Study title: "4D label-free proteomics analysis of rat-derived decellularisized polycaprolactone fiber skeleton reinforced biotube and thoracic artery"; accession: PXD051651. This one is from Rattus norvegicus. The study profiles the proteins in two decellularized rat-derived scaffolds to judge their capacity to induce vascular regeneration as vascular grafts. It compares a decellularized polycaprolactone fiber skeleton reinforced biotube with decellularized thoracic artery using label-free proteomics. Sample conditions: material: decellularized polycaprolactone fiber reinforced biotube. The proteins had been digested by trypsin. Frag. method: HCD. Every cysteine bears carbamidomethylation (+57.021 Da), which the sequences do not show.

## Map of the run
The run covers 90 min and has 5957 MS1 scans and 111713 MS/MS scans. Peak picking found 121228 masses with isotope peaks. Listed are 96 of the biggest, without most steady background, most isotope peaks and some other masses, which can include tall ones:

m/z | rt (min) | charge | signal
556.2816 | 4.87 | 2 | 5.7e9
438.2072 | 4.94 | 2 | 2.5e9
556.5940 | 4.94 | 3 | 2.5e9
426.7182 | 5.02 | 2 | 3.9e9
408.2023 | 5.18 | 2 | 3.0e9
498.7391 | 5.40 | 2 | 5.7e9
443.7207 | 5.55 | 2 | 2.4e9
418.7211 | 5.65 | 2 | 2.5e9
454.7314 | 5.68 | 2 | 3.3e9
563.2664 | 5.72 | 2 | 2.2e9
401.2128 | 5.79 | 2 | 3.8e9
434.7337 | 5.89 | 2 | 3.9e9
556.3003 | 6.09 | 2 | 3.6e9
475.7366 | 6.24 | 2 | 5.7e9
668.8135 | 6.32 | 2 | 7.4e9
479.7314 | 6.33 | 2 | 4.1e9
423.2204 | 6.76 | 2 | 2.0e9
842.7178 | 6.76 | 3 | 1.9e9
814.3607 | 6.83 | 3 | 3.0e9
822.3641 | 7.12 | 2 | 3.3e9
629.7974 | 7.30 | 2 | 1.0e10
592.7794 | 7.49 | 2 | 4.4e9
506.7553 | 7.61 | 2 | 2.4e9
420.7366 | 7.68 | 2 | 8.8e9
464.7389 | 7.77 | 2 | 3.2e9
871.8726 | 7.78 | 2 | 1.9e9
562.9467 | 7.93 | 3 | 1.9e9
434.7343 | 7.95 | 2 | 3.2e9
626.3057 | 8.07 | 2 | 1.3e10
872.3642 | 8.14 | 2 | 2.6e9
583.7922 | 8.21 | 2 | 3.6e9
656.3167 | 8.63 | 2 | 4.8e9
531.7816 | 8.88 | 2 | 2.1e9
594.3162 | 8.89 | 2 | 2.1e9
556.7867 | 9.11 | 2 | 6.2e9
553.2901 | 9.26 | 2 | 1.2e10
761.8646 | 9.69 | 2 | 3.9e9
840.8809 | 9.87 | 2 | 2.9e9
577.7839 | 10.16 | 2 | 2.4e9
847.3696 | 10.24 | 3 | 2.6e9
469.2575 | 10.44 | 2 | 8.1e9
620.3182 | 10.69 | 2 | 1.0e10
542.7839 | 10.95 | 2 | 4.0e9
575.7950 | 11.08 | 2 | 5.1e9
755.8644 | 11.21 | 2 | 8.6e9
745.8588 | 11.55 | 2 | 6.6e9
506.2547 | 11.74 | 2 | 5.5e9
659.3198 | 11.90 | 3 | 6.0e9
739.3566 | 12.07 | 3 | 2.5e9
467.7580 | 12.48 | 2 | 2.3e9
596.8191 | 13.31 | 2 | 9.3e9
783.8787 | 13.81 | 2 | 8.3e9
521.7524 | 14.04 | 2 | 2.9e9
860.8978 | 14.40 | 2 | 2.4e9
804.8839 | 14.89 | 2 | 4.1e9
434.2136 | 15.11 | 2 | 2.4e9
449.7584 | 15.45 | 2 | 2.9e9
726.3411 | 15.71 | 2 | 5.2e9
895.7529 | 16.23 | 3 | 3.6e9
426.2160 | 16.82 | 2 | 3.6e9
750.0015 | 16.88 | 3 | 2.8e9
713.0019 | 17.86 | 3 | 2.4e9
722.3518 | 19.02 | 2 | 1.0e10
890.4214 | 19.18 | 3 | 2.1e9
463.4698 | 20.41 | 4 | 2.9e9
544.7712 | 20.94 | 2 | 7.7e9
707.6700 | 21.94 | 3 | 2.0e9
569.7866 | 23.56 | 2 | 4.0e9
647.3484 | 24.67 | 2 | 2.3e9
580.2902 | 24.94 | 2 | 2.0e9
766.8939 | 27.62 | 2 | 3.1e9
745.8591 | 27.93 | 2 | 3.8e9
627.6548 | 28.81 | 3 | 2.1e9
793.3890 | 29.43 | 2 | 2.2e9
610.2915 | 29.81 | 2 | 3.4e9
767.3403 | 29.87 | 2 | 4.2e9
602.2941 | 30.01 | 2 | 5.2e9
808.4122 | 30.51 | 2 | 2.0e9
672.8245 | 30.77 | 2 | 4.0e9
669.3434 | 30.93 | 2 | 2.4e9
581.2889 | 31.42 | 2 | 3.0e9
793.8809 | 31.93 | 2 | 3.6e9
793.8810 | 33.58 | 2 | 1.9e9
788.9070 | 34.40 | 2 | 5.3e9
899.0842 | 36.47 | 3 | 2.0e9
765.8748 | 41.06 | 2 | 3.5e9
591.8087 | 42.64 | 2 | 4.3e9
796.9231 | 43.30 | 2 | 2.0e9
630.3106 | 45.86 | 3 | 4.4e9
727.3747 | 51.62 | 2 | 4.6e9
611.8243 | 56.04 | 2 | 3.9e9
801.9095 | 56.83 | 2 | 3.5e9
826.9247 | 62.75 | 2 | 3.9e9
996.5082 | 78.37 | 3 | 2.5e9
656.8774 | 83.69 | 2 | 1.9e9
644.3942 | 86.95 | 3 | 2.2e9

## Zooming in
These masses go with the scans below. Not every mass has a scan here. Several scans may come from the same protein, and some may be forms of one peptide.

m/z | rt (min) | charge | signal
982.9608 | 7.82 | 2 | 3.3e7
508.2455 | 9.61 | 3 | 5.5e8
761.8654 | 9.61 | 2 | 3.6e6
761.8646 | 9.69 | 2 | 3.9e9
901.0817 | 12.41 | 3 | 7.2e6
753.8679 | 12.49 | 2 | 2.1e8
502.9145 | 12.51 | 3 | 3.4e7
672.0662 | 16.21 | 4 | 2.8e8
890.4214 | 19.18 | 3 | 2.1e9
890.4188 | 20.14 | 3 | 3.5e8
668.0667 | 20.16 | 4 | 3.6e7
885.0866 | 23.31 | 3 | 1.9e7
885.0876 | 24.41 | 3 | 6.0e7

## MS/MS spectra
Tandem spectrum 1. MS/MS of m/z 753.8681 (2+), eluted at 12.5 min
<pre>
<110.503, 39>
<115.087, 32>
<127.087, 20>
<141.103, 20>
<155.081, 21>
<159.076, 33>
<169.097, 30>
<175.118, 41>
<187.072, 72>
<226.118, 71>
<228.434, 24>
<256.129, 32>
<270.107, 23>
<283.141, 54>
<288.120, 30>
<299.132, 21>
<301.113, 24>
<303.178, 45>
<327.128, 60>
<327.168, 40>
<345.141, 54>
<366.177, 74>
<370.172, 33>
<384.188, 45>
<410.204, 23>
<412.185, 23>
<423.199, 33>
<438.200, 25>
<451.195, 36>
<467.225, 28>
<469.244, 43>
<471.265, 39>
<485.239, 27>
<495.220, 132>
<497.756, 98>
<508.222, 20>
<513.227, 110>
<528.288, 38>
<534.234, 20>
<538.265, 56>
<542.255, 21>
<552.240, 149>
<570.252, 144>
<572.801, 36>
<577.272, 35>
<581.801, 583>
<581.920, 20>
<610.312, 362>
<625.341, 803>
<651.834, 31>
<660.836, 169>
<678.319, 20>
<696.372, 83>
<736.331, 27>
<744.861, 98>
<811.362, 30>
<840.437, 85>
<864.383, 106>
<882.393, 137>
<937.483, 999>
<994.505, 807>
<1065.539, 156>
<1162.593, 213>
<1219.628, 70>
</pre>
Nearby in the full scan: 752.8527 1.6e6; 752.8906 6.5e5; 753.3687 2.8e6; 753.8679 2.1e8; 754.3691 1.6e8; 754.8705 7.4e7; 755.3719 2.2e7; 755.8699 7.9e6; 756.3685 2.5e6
Peak assignments: 175.118 (y1), 303.178 (y3), 471.265 (y5), 528.288 (y6), 625.341 (y7), 696.372 (y8), 840.437 (y10), 937.483 (y11), 469.244 (y11++), 994.505 (y12), 497.756 (y12++), 1065.539 (y13), 1162.593 (y14), 581.801 (y14++), 1219.628 (y15), 610.312 (y15++), 660.836 (y16++), 187.072 (b2), 288.120 (b3), 345.141 (b4), 513.227 (b6), 570.252 (b7), 811.362 (b10), 882.393 (b11), 572.801 (y14-H2O++), 651.834 (y16-H2O++), 270.107 (b3-H2O), 327.128 (b4-H2O), 495.220 (b6-H2O), 552.240 (b7-H2O), 736.331 (b9-H2O), 864.383 (b11-H2O), 159.076 (a2), 542.255 (a7), 744.861 (p-H2O++), 127.087 (int(GP-CO)), 141.103 (int(PA-CO)), 155.081 (int(GP)), 169.097 (int(PA)), 226.118 (int(GPA)), 256.129 (int(TGP)), 283.141 (int(GPAG)), 299.132 (int(GPSG)), 327.168 (int(TGPA)), 410.204 (int(PAGPS)), 467.225 (int(PAGPSG))
First choice: GETGPAGPSGAPGPAGAR (confident)
Protein: Collagen alpha-1(III) chain (Col3a1, P13941)

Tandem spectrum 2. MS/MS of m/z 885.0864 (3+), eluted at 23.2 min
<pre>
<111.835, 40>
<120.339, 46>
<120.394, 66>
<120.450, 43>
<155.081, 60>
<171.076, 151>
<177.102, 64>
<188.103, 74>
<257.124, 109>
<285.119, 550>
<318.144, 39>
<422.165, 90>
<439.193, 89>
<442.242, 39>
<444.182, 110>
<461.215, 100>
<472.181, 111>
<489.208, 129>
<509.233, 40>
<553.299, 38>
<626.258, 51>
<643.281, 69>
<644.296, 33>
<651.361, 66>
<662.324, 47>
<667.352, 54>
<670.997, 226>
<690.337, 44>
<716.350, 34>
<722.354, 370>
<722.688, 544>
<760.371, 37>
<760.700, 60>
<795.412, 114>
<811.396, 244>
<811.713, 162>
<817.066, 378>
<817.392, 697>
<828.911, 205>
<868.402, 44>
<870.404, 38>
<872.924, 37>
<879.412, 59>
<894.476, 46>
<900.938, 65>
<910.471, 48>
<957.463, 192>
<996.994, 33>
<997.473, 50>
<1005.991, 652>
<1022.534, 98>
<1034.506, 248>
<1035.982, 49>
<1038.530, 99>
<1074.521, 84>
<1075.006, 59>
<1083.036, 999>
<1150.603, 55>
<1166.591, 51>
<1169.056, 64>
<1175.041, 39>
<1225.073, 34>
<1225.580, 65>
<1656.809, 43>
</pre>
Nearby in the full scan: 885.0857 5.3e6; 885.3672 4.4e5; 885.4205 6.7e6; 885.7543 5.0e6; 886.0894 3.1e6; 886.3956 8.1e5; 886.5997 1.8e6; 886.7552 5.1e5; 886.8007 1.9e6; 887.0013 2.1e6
Peak assignments: 667.352 (y7), 811.396 (y9), 910.471 (y10), 1038.530 (y12), 1166.591 (y13), 716.350 (y16++), 1656.809 (y19), 828.911 (y19++), 900.938 (y21++), 957.463 (y22++), 1005.991 (y23++), 1034.506 (y24++), 1083.036 (y25++), 1225.073 (y28++), 318.144 (b3), 489.208 (b5), 643.281 (b7), 996.994 (y23-H2O++), 997.473 (y23-NH3++), 1074.521 (y25-NH3++), 472.181 (b5-NH3), 626.258 (b7-NH3), 177.102 (a2), 461.215 (a5), 879.412 (p-NH3+++), 155.081 (int(PG)), 171.076 (int(P(ox)G)), 257.124 (int(QGA)), 285.119 (int(P(ox)GN)), 439.193 (int(P(ox)GNPG)), 509.233 (int(PGPP(ox)GS)), 1225.580 (y28++ isotope)
First choice: GFP(ox)GNPGPP(ox)GSPGAAGHQGAVGSP(ox)GPAGPR (doubtful)
Protein: Collagen alpha-1(III) chain (Col3a1, P13941), if the peptide is right

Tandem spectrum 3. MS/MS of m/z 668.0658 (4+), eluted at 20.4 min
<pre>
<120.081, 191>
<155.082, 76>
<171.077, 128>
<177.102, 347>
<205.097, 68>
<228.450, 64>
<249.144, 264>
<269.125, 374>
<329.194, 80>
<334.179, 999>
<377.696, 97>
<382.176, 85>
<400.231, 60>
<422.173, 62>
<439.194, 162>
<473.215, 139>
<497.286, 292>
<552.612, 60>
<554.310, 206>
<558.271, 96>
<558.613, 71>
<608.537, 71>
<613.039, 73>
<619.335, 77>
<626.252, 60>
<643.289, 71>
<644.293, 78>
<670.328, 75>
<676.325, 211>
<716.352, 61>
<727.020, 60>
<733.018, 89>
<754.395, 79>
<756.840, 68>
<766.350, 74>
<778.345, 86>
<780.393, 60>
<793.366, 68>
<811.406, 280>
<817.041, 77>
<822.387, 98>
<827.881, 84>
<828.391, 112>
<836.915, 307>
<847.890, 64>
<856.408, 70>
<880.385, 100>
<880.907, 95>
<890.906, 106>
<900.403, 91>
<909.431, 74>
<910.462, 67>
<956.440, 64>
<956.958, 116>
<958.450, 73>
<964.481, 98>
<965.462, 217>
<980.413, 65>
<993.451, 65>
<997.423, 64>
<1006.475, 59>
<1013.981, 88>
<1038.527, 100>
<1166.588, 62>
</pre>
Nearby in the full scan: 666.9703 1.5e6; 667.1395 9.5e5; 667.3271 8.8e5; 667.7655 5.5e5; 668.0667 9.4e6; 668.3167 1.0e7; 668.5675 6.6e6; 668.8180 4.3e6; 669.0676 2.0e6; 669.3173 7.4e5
Peak assignments: 329.194 (y3), 400.231 (y4), 497.286 (y5), 249.144 (y5++), 554.310 (y6), 334.179 (y7++), 754.395 (y8), 377.696 (y8++), 811.406 (y9), 910.462 (y10), 1038.527 (y12), 1166.588 (y13), 716.352 (y16++), 780.393 (y18++), 836.915 (y19++), 558.271 (y19+++), 965.462 (y22++), 1013.981 (y23++), 676.325 (y23+++), 733.018 (y25+++), 822.387 (y28+++), 205.097 (b2), 473.215 (b5), 643.289 (b7), 997.423 (b11), 880.385 (b20++), 958.450 (b22++), 964.481 (y11-NH3), 828.391 (y19-NH3++), 956.440 (y22-H2O++), 956.958 (y22-NH3++), 626.252 (b7-NH3), 980.413 (b11-NH3), 993.451 (b23-NH3++), 177.102 (a2), 155.082 (int(PG)), 171.077 (int(P(ox)G)), 269.125 (int(PGN)), 439.194 (int(PGNP(ox)G)), 120.081 (immonium F)
First choice: GFPGNP(ox)GPP(ox)GSP(ox)GAAGHQGAVGSP(ox)GPAGPR (leaning)
Protein: Collagen alpha-1(III) chain (Col3a1, P13941), if the peptide is right

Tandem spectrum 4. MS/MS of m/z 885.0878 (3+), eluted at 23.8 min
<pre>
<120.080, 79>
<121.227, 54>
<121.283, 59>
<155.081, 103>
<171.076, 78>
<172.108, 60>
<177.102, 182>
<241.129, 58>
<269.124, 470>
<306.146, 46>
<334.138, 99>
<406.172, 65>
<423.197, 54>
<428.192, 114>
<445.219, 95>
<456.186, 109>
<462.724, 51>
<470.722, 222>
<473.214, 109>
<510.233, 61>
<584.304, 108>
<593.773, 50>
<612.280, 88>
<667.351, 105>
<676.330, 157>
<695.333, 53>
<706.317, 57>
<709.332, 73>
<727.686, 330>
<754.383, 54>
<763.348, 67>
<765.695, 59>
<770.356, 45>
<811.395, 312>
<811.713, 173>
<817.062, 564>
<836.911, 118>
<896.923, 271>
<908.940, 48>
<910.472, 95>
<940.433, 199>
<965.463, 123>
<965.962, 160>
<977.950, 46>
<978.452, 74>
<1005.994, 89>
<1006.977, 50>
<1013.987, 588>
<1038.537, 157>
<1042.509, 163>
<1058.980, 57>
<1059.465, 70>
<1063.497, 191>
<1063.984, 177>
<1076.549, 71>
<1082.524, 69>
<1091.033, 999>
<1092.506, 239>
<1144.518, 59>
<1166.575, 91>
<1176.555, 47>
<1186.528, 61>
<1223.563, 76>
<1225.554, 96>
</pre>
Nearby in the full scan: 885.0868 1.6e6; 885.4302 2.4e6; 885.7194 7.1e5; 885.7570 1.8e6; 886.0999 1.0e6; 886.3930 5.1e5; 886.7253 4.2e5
Peak assignments: 667.351 (y7), 754.383 (y8), 811.395 (y9), 910.472 (y10), 1038.537 (y12), 1166.575 (y13), 836.911 (y19++), 908.940 (y21++), 965.463 (y22++), 1013.987 (y23++), 1042.509 (y24++), 1091.033 (y25++), 1176.555 (y27++), 817.062 (y28+++), 473.214 (b5), 1082.524 (y25-NH3++), 456.186 (b5-NH3), 177.102 (a2), 445.219 (a5), 269.124 (int(PGN)), 423.197 (int(PGNPG)), 120.080 (immonium F), 965.962 (y22++ isotope)
First choice: GFPGNPGPP(ox)GSP(ox)GAAGHQGAVGSP(ox)GPAGPR (doubtful)
Protein: Collagen alpha-1(III) chain (Col3a1, P13941), if the peptide is right

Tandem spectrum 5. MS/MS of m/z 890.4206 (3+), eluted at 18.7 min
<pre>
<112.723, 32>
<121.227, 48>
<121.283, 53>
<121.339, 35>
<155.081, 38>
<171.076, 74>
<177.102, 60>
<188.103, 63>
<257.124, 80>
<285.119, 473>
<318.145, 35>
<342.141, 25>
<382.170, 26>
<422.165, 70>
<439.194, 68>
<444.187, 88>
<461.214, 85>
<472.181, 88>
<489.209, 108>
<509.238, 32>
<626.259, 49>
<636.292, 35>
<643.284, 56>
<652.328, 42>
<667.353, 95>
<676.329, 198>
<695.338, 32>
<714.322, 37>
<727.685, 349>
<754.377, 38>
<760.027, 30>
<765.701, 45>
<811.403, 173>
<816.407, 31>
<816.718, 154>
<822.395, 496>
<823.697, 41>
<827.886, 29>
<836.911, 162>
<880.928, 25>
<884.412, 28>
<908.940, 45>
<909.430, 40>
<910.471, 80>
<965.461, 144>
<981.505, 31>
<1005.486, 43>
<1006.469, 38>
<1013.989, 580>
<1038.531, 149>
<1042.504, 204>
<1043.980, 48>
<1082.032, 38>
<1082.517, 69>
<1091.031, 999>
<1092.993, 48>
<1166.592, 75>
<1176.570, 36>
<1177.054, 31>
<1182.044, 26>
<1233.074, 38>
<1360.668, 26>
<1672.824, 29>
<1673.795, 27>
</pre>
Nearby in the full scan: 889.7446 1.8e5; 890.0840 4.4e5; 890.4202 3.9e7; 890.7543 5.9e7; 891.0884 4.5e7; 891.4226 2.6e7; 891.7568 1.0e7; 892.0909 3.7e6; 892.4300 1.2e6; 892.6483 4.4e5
Peak assignments: 667.353 (y7), 754.377 (y8), 811.403 (y9), 910.471 (y10), 981.505 (y11), 1038.531 (y12), 1166.592 (y13), 652.328 (y14++), 1360.668 (y15), 1672.824 (y19), 836.911 (y19++), 908.940 (y21++), 965.461 (y22++), 1013.989 (y23++), 1042.504 (y24++), 1091.031 (y25++), 1176.570 (y27++), 1233.074 (y28++), 822.395 (y28+++), 318.145 (b3), 489.209 (b5), 643.284 (b7), 1005.486 (y23-NH3++), 1082.032 (y25-H2O++), 1082.517 (y25-NH3++), 472.181 (b5-NH3), 626.259 (b7-NH3), 177.102 (a2), 461.214 (a5), 884.412 (p-H2O+++), 155.081 (int(PG)), 171.076 (int(P(ox)G)), 257.124 (int(QGA)), 285.119 (int(P(ox)GN)), 382.170 (int(P(ox)GNP)), 439.194 (int(P(ox)GNPG)), 509.238 (int(PGPP(ox)GS))
First choice: GFP(ox)GNPGPP(ox)GSP(ox)GAAGHQGAVGSP(ox)GPAGPR (leaning)
Protein: Collagen alpha-1(III) chain (Col3a1, P13941), if the peptide is right

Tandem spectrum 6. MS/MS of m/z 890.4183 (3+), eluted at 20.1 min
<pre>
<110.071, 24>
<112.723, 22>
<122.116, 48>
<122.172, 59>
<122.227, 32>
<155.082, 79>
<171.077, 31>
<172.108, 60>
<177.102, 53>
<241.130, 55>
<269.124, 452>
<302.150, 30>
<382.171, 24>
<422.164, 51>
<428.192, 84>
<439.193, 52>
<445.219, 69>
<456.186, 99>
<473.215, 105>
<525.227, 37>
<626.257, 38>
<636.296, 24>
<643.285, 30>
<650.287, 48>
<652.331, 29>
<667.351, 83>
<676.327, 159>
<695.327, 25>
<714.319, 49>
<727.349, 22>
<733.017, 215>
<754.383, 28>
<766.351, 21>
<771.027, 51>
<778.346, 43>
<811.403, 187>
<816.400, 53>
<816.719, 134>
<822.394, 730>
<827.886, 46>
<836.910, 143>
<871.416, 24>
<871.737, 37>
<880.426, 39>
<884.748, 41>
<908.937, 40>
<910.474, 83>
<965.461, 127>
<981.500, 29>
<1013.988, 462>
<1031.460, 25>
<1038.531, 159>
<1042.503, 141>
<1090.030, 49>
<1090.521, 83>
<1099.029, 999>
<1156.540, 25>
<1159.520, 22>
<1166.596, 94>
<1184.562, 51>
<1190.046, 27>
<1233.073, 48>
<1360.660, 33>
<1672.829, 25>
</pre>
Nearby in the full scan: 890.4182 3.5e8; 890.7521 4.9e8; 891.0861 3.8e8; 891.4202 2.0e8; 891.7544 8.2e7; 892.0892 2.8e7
Peak assignments: 667.351 (y7), 754.383 (y8), 811.403 (y9), 910.474 (y10), 981.500 (y11), 1038.531 (y12), 1166.596 (y13), 652.331 (y14++), 1360.660 (y15), 1672.829 (y19), 836.910 (y19++), 880.426 (y20++), 908.937 (y21++), 965.461 (y22++), 1013.988 (y23++), 1042.503 (y24++), 1099.029 (y25++), 1184.562 (y27++), 1233.073 (y28++), 822.394 (y28+++), 302.150 (b3), 473.215 (b5), 643.285 (b7), 871.416 (y20-H2O++), 1090.030 (y25-H2O++), 1090.521 (y25-NH3++), 456.186 (b5-NH3), 626.257 (b7-NH3), 177.102 (a2), 445.219 (a5), 884.748 (p-NH3+++), 155.082 (int(PG)), 171.077 (int(P(ox)G)), 269.124 (int(PGN)), 382.171 (int(PGNP(ox))), 439.193 (int(PGNP(ox)G)), 525.227 (int(P(ox)GPP(ox)GS)), 110.071 (immonium H)
First choice: GFPGNP(ox)GPP(ox)GSP(ox)GAAGHQGAVGSP(ox)GPAGPR (leaning)
Protein: Collagen alpha-1(III) chain (Col3a1, P13941), if the peptide is right

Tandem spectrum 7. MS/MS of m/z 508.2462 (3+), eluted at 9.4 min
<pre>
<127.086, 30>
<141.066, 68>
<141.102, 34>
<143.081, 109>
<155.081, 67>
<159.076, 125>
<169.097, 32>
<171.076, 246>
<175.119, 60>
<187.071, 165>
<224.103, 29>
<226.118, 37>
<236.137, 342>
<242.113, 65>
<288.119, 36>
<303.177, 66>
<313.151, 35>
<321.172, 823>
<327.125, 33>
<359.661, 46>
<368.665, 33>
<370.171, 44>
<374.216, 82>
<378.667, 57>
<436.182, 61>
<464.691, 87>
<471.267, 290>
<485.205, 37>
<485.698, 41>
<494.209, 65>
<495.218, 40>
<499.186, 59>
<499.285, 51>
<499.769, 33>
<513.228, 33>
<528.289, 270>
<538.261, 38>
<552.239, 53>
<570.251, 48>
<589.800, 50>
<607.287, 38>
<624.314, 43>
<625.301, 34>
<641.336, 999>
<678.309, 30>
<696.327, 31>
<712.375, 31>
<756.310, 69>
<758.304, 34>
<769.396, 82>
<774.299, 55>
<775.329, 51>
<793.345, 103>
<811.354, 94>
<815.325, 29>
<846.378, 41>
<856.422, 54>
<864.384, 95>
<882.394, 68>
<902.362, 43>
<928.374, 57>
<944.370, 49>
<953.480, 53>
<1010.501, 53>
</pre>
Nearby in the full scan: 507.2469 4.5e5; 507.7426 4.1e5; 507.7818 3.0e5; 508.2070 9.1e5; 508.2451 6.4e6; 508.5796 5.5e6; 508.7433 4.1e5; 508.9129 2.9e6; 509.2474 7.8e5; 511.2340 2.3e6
Compared with scan 1, the neutral mass is about 16.00 Da heavier. Shared peaks include scan 1's b6, b7, b10, b11, y1, y3, y5 and y6. Shifted by that mass: scan 1's y7 to 641.336, y8 to 712.375, y10 to 856.422, y11 to 953.480, y12 to 1010.501.
Peak assignments: 175.119 (y1), 303.177 (y3), 374.216 (y4), 471.267 (y5), 236.137 (y5++), 528.289 (y6), 641.336 (y7), 321.172 (y7++), 712.375 (y8), 769.396 (y9), 856.422 (y10), 953.480 (y11), 1010.501 (y12), 589.800 (y14++), 187.071 (b2), 288.119 (b3), 513.228 (b6), 570.251 (b7), 811.354 (b10), 882.394 (b11), 624.314 (y7-NH3), 495.218 (b6-H2O), 552.239 (b7-H2O), 793.345 (b10-H2O), 864.384 (b11-H2O), 159.076 (a2), 127.086 (int(GP-CO)), 141.102 (int(PA-CO)), 143.081 (int(P(ox)G-CO)), 155.081 (int(GP)), 169.097 (int(PA)), 171.076 (int(P(ox)G)), 224.103 (int(GPS-H2O)), 226.118 (int(GPA)), 242.113 (int(GPS)), 313.151 (int(AGPS))
First choice: GETGPAGPSGAP(ox)GPAGAR (fairly confident)
Protein: Collagen alpha-1(III) chain (Col3a1, P13941)

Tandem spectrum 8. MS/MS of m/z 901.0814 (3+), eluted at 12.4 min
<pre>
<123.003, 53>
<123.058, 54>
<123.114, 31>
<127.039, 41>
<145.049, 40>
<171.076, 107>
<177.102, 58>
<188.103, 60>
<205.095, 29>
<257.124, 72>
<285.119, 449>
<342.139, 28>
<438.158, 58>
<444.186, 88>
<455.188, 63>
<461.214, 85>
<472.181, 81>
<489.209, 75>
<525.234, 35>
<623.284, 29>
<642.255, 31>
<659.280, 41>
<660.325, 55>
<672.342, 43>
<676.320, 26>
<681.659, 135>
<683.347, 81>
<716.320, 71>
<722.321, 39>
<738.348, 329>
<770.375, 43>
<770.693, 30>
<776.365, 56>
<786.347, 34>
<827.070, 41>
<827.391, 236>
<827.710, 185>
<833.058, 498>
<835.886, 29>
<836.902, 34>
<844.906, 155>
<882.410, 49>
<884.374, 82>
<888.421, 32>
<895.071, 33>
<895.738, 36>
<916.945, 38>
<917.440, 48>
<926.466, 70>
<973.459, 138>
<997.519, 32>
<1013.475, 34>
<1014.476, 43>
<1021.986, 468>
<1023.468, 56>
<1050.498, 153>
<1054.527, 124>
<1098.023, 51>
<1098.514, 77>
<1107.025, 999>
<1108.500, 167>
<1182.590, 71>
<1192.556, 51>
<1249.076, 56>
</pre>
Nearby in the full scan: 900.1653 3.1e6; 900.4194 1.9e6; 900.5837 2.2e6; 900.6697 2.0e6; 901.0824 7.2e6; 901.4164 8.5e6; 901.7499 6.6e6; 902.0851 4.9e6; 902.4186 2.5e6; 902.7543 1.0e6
Peak assignments: 683.347 (y7), 770.375 (y8), 827.391 (y9), 926.466 (y10), 997.519 (y11), 1054.527 (y12), 1182.590 (y13), 660.325 (y14++), 844.906 (y19++), 888.421 (y20++), 916.945 (y21++), 973.459 (y22++), 1021.986 (y23++), 1050.498 (y24++), 1107.025 (y25++), 1192.556 (y27++), 1249.076 (y28++), 833.058 (y28+++), 205.095 (b2), 489.209 (b5), 659.280 (b7), 1013.475 (y23-NH3++), 1098.023 (y25-H2O++), 1098.514 (y25-NH3++), 472.181 (b5-NH3), 642.255 (b7-NH3), 177.102 (a2), 461.214 (a5), 895.071 (p-H2O+++), 171.076 (int(P(ox)G)), 257.124 (int(QGA)), 285.119 (int(P(ox)GN)), 342.139 (int(GNP(ox)G)), 455.188 (int(P(ox)GNP(ox)G)), 525.234 (int(P(ox)GPP(ox)GS)), 917.440 (y21++ isotope)
First choice: GFP(ox)GNP(ox)GPP(ox)GSP(ox)GAAGHQGAVGSP(ox)GP(ox)AGPR (doubtful); GFP(ox)GNP(ox)GPP(ox)GSP(ox)GAAGHQGAVGSP(ox)GPAGP(ox)R (doubtful)
Positional isomers that this scan does not fully resolve.
Protein: Collagen alpha-1(III) chain (Col3a1, P13941), if the peptide is right

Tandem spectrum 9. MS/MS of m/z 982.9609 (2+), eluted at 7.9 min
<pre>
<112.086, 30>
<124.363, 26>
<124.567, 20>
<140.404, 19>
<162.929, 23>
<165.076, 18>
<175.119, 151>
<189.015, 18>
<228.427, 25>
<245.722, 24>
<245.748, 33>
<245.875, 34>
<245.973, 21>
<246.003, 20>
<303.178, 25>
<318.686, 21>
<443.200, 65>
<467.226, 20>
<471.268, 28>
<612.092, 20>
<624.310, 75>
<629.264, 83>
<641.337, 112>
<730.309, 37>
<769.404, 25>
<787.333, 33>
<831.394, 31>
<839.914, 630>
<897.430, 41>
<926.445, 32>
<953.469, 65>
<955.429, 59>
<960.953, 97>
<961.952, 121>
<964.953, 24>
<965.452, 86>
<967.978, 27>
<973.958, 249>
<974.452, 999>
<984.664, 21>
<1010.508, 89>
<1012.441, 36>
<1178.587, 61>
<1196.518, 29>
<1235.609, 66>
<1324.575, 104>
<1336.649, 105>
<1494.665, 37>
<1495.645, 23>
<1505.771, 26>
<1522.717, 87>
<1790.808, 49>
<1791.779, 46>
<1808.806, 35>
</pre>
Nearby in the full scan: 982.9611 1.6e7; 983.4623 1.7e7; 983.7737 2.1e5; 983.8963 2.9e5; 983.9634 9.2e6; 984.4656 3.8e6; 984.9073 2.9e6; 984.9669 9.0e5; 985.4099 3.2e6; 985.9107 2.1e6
Against scan 7, the neutral mass is about 442.19 Da heavier. Shared peaks include that scan's y1, y3, y5, y7, y9, y11 and y12. Shifted by that mass: scan 7's b2 to 629.264 (b6 here), b3 to 730.309 (b7 here), b6 to 955.429 (b10 here), b7 to 1012.441 (b11 here), b11 to 1324.575 (b15 here).
Peak assignments: 175.119 (y1), 303.178 (y3), 471.268 (y5), 641.337 (y7), 769.404 (y9), 953.469 (y11), 1010.508 (y12), 1178.587 (y14), 1235.609 (y15), 1336.649 (y16), 1522.717 (y18), 839.914 (y19++), 897.430 (y20++), 443.200 (b4), 629.264 (b6), 730.309 (b7), 787.333 (b8), 955.429 (b10), 1012.441 (b11), 1196.518 (b13), 1324.575 (b15), 1494.665 (b17), 1790.808 (b21), 624.310 (y7-NH3), 831.394 (y19-NH3++), 973.958 (p-H2O++), 974.452 (p-NH3++), 467.226 (int(PAGPSG)), 112.086 (immonium R-NH3)
First choice: NGDRGETGPAGPSGAP(ox)GPAGAR (leaning)
Protein: Collagen alpha-1(III) chain (Col3a1, P13941), if the peptide is right

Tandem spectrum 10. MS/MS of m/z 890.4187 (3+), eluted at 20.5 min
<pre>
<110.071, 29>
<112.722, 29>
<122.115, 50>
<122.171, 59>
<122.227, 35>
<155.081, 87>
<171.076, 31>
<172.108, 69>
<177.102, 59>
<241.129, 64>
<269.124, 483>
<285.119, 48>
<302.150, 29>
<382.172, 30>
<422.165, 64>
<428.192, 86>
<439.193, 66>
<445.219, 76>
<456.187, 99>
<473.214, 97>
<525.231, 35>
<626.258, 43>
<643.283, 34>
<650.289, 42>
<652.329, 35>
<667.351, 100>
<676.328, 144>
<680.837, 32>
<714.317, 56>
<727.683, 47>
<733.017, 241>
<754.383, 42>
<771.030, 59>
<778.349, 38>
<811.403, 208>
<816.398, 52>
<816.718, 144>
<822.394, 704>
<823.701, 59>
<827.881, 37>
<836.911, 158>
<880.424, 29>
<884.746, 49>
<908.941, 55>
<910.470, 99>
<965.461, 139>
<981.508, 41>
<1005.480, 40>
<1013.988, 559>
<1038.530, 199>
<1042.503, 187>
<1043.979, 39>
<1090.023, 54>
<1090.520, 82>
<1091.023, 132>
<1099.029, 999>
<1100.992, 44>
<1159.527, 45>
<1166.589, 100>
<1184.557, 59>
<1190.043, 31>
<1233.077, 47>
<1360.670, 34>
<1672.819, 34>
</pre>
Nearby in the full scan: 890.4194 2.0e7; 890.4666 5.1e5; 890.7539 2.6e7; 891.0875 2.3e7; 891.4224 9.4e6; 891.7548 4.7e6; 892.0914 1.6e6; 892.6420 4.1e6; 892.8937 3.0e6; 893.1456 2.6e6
Peak assignments: 667.351 (y7), 754.383 (y8), 811.403 (y9), 910.470 (y10), 981.508 (y11), 1038.530 (y12), 1166.589 (y13), 652.329 (y14++), 1360.670 (y15), 680.837 (y15++), 1672.819 (y19), 836.911 (y19++), 880.424 (y20++), 908.941 (y21++), 965.461 (y22++), 1013.988 (y23++), 1042.503 (y24++), 1099.029 (y25++), 1184.557 (y27++), 1233.077 (y28++), 822.394 (y28+++), 302.150 (b3), 473.214 (b5), 643.283 (b7), 1005.480 (y23-NH3++), 1090.023 (y25-H2O++), 1090.520 (y25-NH3++), 456.187 (b5-NH3), 626.258 (b7-NH3), 177.102 (a2), 445.219 (a5), 884.746 (p-NH3+++), 155.081 (int(PG)), 171.076 (int(P(ox)G)), 269.124 (int(PGN)), 285.119 (int(GNP(ox))), 382.172 (int(PGNP(ox))), 439.193 (int(PGNP(ox)G)), 525.231 (int(P(ox)GPP(ox)GS)), 110.071 (immonium H), 1091.023 (y25-NH3++ isotope)
First choice: GFPGNP(ox)GPP(ox)GSP(ox)GAAGHQGAVGSP(ox)GPAGPR (leaning)
Protein: Collagen alpha-1(III) chain (Col3a1, P13941), if the peptide is right

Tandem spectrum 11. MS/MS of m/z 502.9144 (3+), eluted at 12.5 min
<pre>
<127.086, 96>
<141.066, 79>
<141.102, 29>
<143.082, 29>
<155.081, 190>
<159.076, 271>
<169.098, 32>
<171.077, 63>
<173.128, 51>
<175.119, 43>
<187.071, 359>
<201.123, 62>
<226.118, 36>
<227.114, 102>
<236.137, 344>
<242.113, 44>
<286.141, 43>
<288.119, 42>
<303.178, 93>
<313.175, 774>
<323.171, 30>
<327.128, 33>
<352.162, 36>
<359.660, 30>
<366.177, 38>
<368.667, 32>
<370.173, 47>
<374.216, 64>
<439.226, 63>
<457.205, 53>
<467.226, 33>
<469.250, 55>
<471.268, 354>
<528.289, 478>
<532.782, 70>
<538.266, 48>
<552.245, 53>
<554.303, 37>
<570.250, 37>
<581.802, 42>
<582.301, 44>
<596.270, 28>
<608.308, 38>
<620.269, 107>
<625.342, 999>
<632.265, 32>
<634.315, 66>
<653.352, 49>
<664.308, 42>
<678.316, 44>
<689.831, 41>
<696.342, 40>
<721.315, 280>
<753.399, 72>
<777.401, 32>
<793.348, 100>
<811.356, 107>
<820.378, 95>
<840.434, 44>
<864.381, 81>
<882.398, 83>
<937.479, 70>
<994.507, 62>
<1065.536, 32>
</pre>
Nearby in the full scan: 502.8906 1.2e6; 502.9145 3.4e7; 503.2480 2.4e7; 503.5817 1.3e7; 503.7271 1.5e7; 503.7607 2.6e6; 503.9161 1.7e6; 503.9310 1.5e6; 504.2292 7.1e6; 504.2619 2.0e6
Same neutral mass as scan 1, at another charge and at about the same time. The peaks in common include scan 1's y6, y7, y10, y11, y11++, y12, y13 and y14++.
Peak assignments: 175.119 (y1), 303.178 (y3), 374.216 (y4), 471.268 (y5), 236.137 (y5++), 528.289 (y6), 625.342 (y7), 313.175 (y7++), 753.399 (y9), 840.434 (y10), 937.479 (y11), 469.250 (y11++), 994.507 (y12), 1065.536 (y13), 581.802 (y14++), 187.071 (b2), 288.119 (b3), 570.250 (b7), 811.356 (b10), 882.398 (b11), 608.308 (y7-NH3), 327.128 (b4-H2O), 552.245 (b7-H2O), 793.348 (b10-H2O), 864.381 (b11-H2O), 159.076 (a2), 127.086 (int(GP-CO)), 141.102 (int(PA-CO)), 155.081 (int(GP)), 169.098 (int(PA)), 226.118 (int(GPA)), 242.113 (int(GPS)), 323.171 (int(PAGP)), 467.226 (int(PAGPSG)), 582.301 (y14++ isotope)
First choice: GETGPAGPSGAPGPAGAR (confident)
Protein: Collagen alpha-1(III) chain (Col3a1, P13941)

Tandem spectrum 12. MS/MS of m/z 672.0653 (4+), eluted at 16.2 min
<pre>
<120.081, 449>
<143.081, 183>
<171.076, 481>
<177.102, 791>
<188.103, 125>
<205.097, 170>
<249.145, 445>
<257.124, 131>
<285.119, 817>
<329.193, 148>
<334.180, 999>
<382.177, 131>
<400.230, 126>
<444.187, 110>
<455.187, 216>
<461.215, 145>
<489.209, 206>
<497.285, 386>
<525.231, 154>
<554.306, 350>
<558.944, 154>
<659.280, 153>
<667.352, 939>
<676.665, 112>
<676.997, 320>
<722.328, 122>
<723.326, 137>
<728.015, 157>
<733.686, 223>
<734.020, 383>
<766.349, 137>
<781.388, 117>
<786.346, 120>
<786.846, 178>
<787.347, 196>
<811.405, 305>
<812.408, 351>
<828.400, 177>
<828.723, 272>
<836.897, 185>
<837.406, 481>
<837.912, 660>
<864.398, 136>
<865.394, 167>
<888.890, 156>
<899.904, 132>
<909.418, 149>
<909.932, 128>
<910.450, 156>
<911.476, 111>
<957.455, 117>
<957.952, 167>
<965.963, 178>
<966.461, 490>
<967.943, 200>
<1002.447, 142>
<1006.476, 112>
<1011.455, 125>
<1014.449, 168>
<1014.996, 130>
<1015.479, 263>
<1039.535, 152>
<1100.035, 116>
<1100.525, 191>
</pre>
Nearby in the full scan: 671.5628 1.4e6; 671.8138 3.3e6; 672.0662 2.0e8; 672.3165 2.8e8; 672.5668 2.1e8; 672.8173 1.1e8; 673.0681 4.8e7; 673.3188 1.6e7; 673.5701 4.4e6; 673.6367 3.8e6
Peak assignments: 329.193 (y3), 400.230 (y4), 497.285 (y5), 249.145 (y5++), 554.306 (y6), 667.352 (y7), 334.180 (y7++), 811.405 (y9), 205.097 (b2), 489.209 (b5), 659.280 (b7), 828.400 (y19-NH3++), 177.102 (a2), 461.215 (a5), 257.124 (int(QGA)), 285.119 (int(P(ox)GN)), 455.187 (int(P(ox)GNP(ox)G)), 525.231 (int(P(ox)GPP(ox)GS)), 120.081 (immonium F)
First choice: GFP(ox)GNP(ox)GPP(ox)GSP(ox)GAAGHQGAVGSP(ox)GPAGPR (doubtful); GFP(ox)GNP(ox)GP(ox)PGSP(ox)GAAGHQGAVGSP(ox)GPAGPR (doubtful)
Positional isomers that this scan does not fully resolve.
Protein: Collagen alpha-1(III) chain (Col3a1, P13941), if the peptide is right

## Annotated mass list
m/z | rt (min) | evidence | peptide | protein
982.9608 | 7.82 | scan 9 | NGDRGETGPAGPSGAP(ox)GPAGAR (uncertain) | Col3a1, if the peptide is right
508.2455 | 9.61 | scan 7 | GETGPAGPSGAP(ox)GPAGAR | Col3a1
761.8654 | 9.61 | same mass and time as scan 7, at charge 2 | GETGPAGPSGAP(ox)GPAGAR | Col3a1
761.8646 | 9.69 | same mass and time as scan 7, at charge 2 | GETGPAGPSGAP(ox)GPAGAR | Col3a1
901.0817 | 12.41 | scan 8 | GFP(ox)GNP(ox)GPP(ox)GSP(ox)GAAGHQGAVGSP(ox)GP(ox)AGPR (only a guess) | Col3a1, if the peptide is right
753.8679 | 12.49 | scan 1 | GETGPAGPSGAPGPAGAR | Col3a1
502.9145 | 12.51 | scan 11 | GETGPAGPSGAPGPAGAR | Col3a1
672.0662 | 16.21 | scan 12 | GFP(ox)GNP(ox)GPP(ox)GSP(ox)GAAGHQGAVGSP(ox)GPAGPR (only a guess) | Col3a1, if the peptide is right
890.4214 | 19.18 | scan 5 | GFP(ox)GNPGPP(ox)GSP(ox)GAAGHQGAVGSP(ox)GPAGPR (uncertain) | Col3a1, if the peptide is right
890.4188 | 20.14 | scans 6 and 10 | GFPGNP(ox)GPP(ox)GSP(ox)GAAGHQGAVGSP(ox)GPAGPR (uncertain) | Col3a1, if the peptide is right
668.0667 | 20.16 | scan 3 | GFPGNP(ox)GPP(ox)GSP(ox)GAAGHQGAVGSP(ox)GPAGPR (uncertain) | Col3a1, if the peptide is right
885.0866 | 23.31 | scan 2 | GFP(ox)GNPGPP(ox)GSPGAAGHQGAVGSP(ox)GPAGPR (only a guess) | Col3a1, if the peptide is right
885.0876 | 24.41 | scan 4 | GFPGNPGPP(ox)GSP(ox)GAAGHQGAVGSP(ox)GPAGPR (only a guess) | Col3a1, if the peptide is right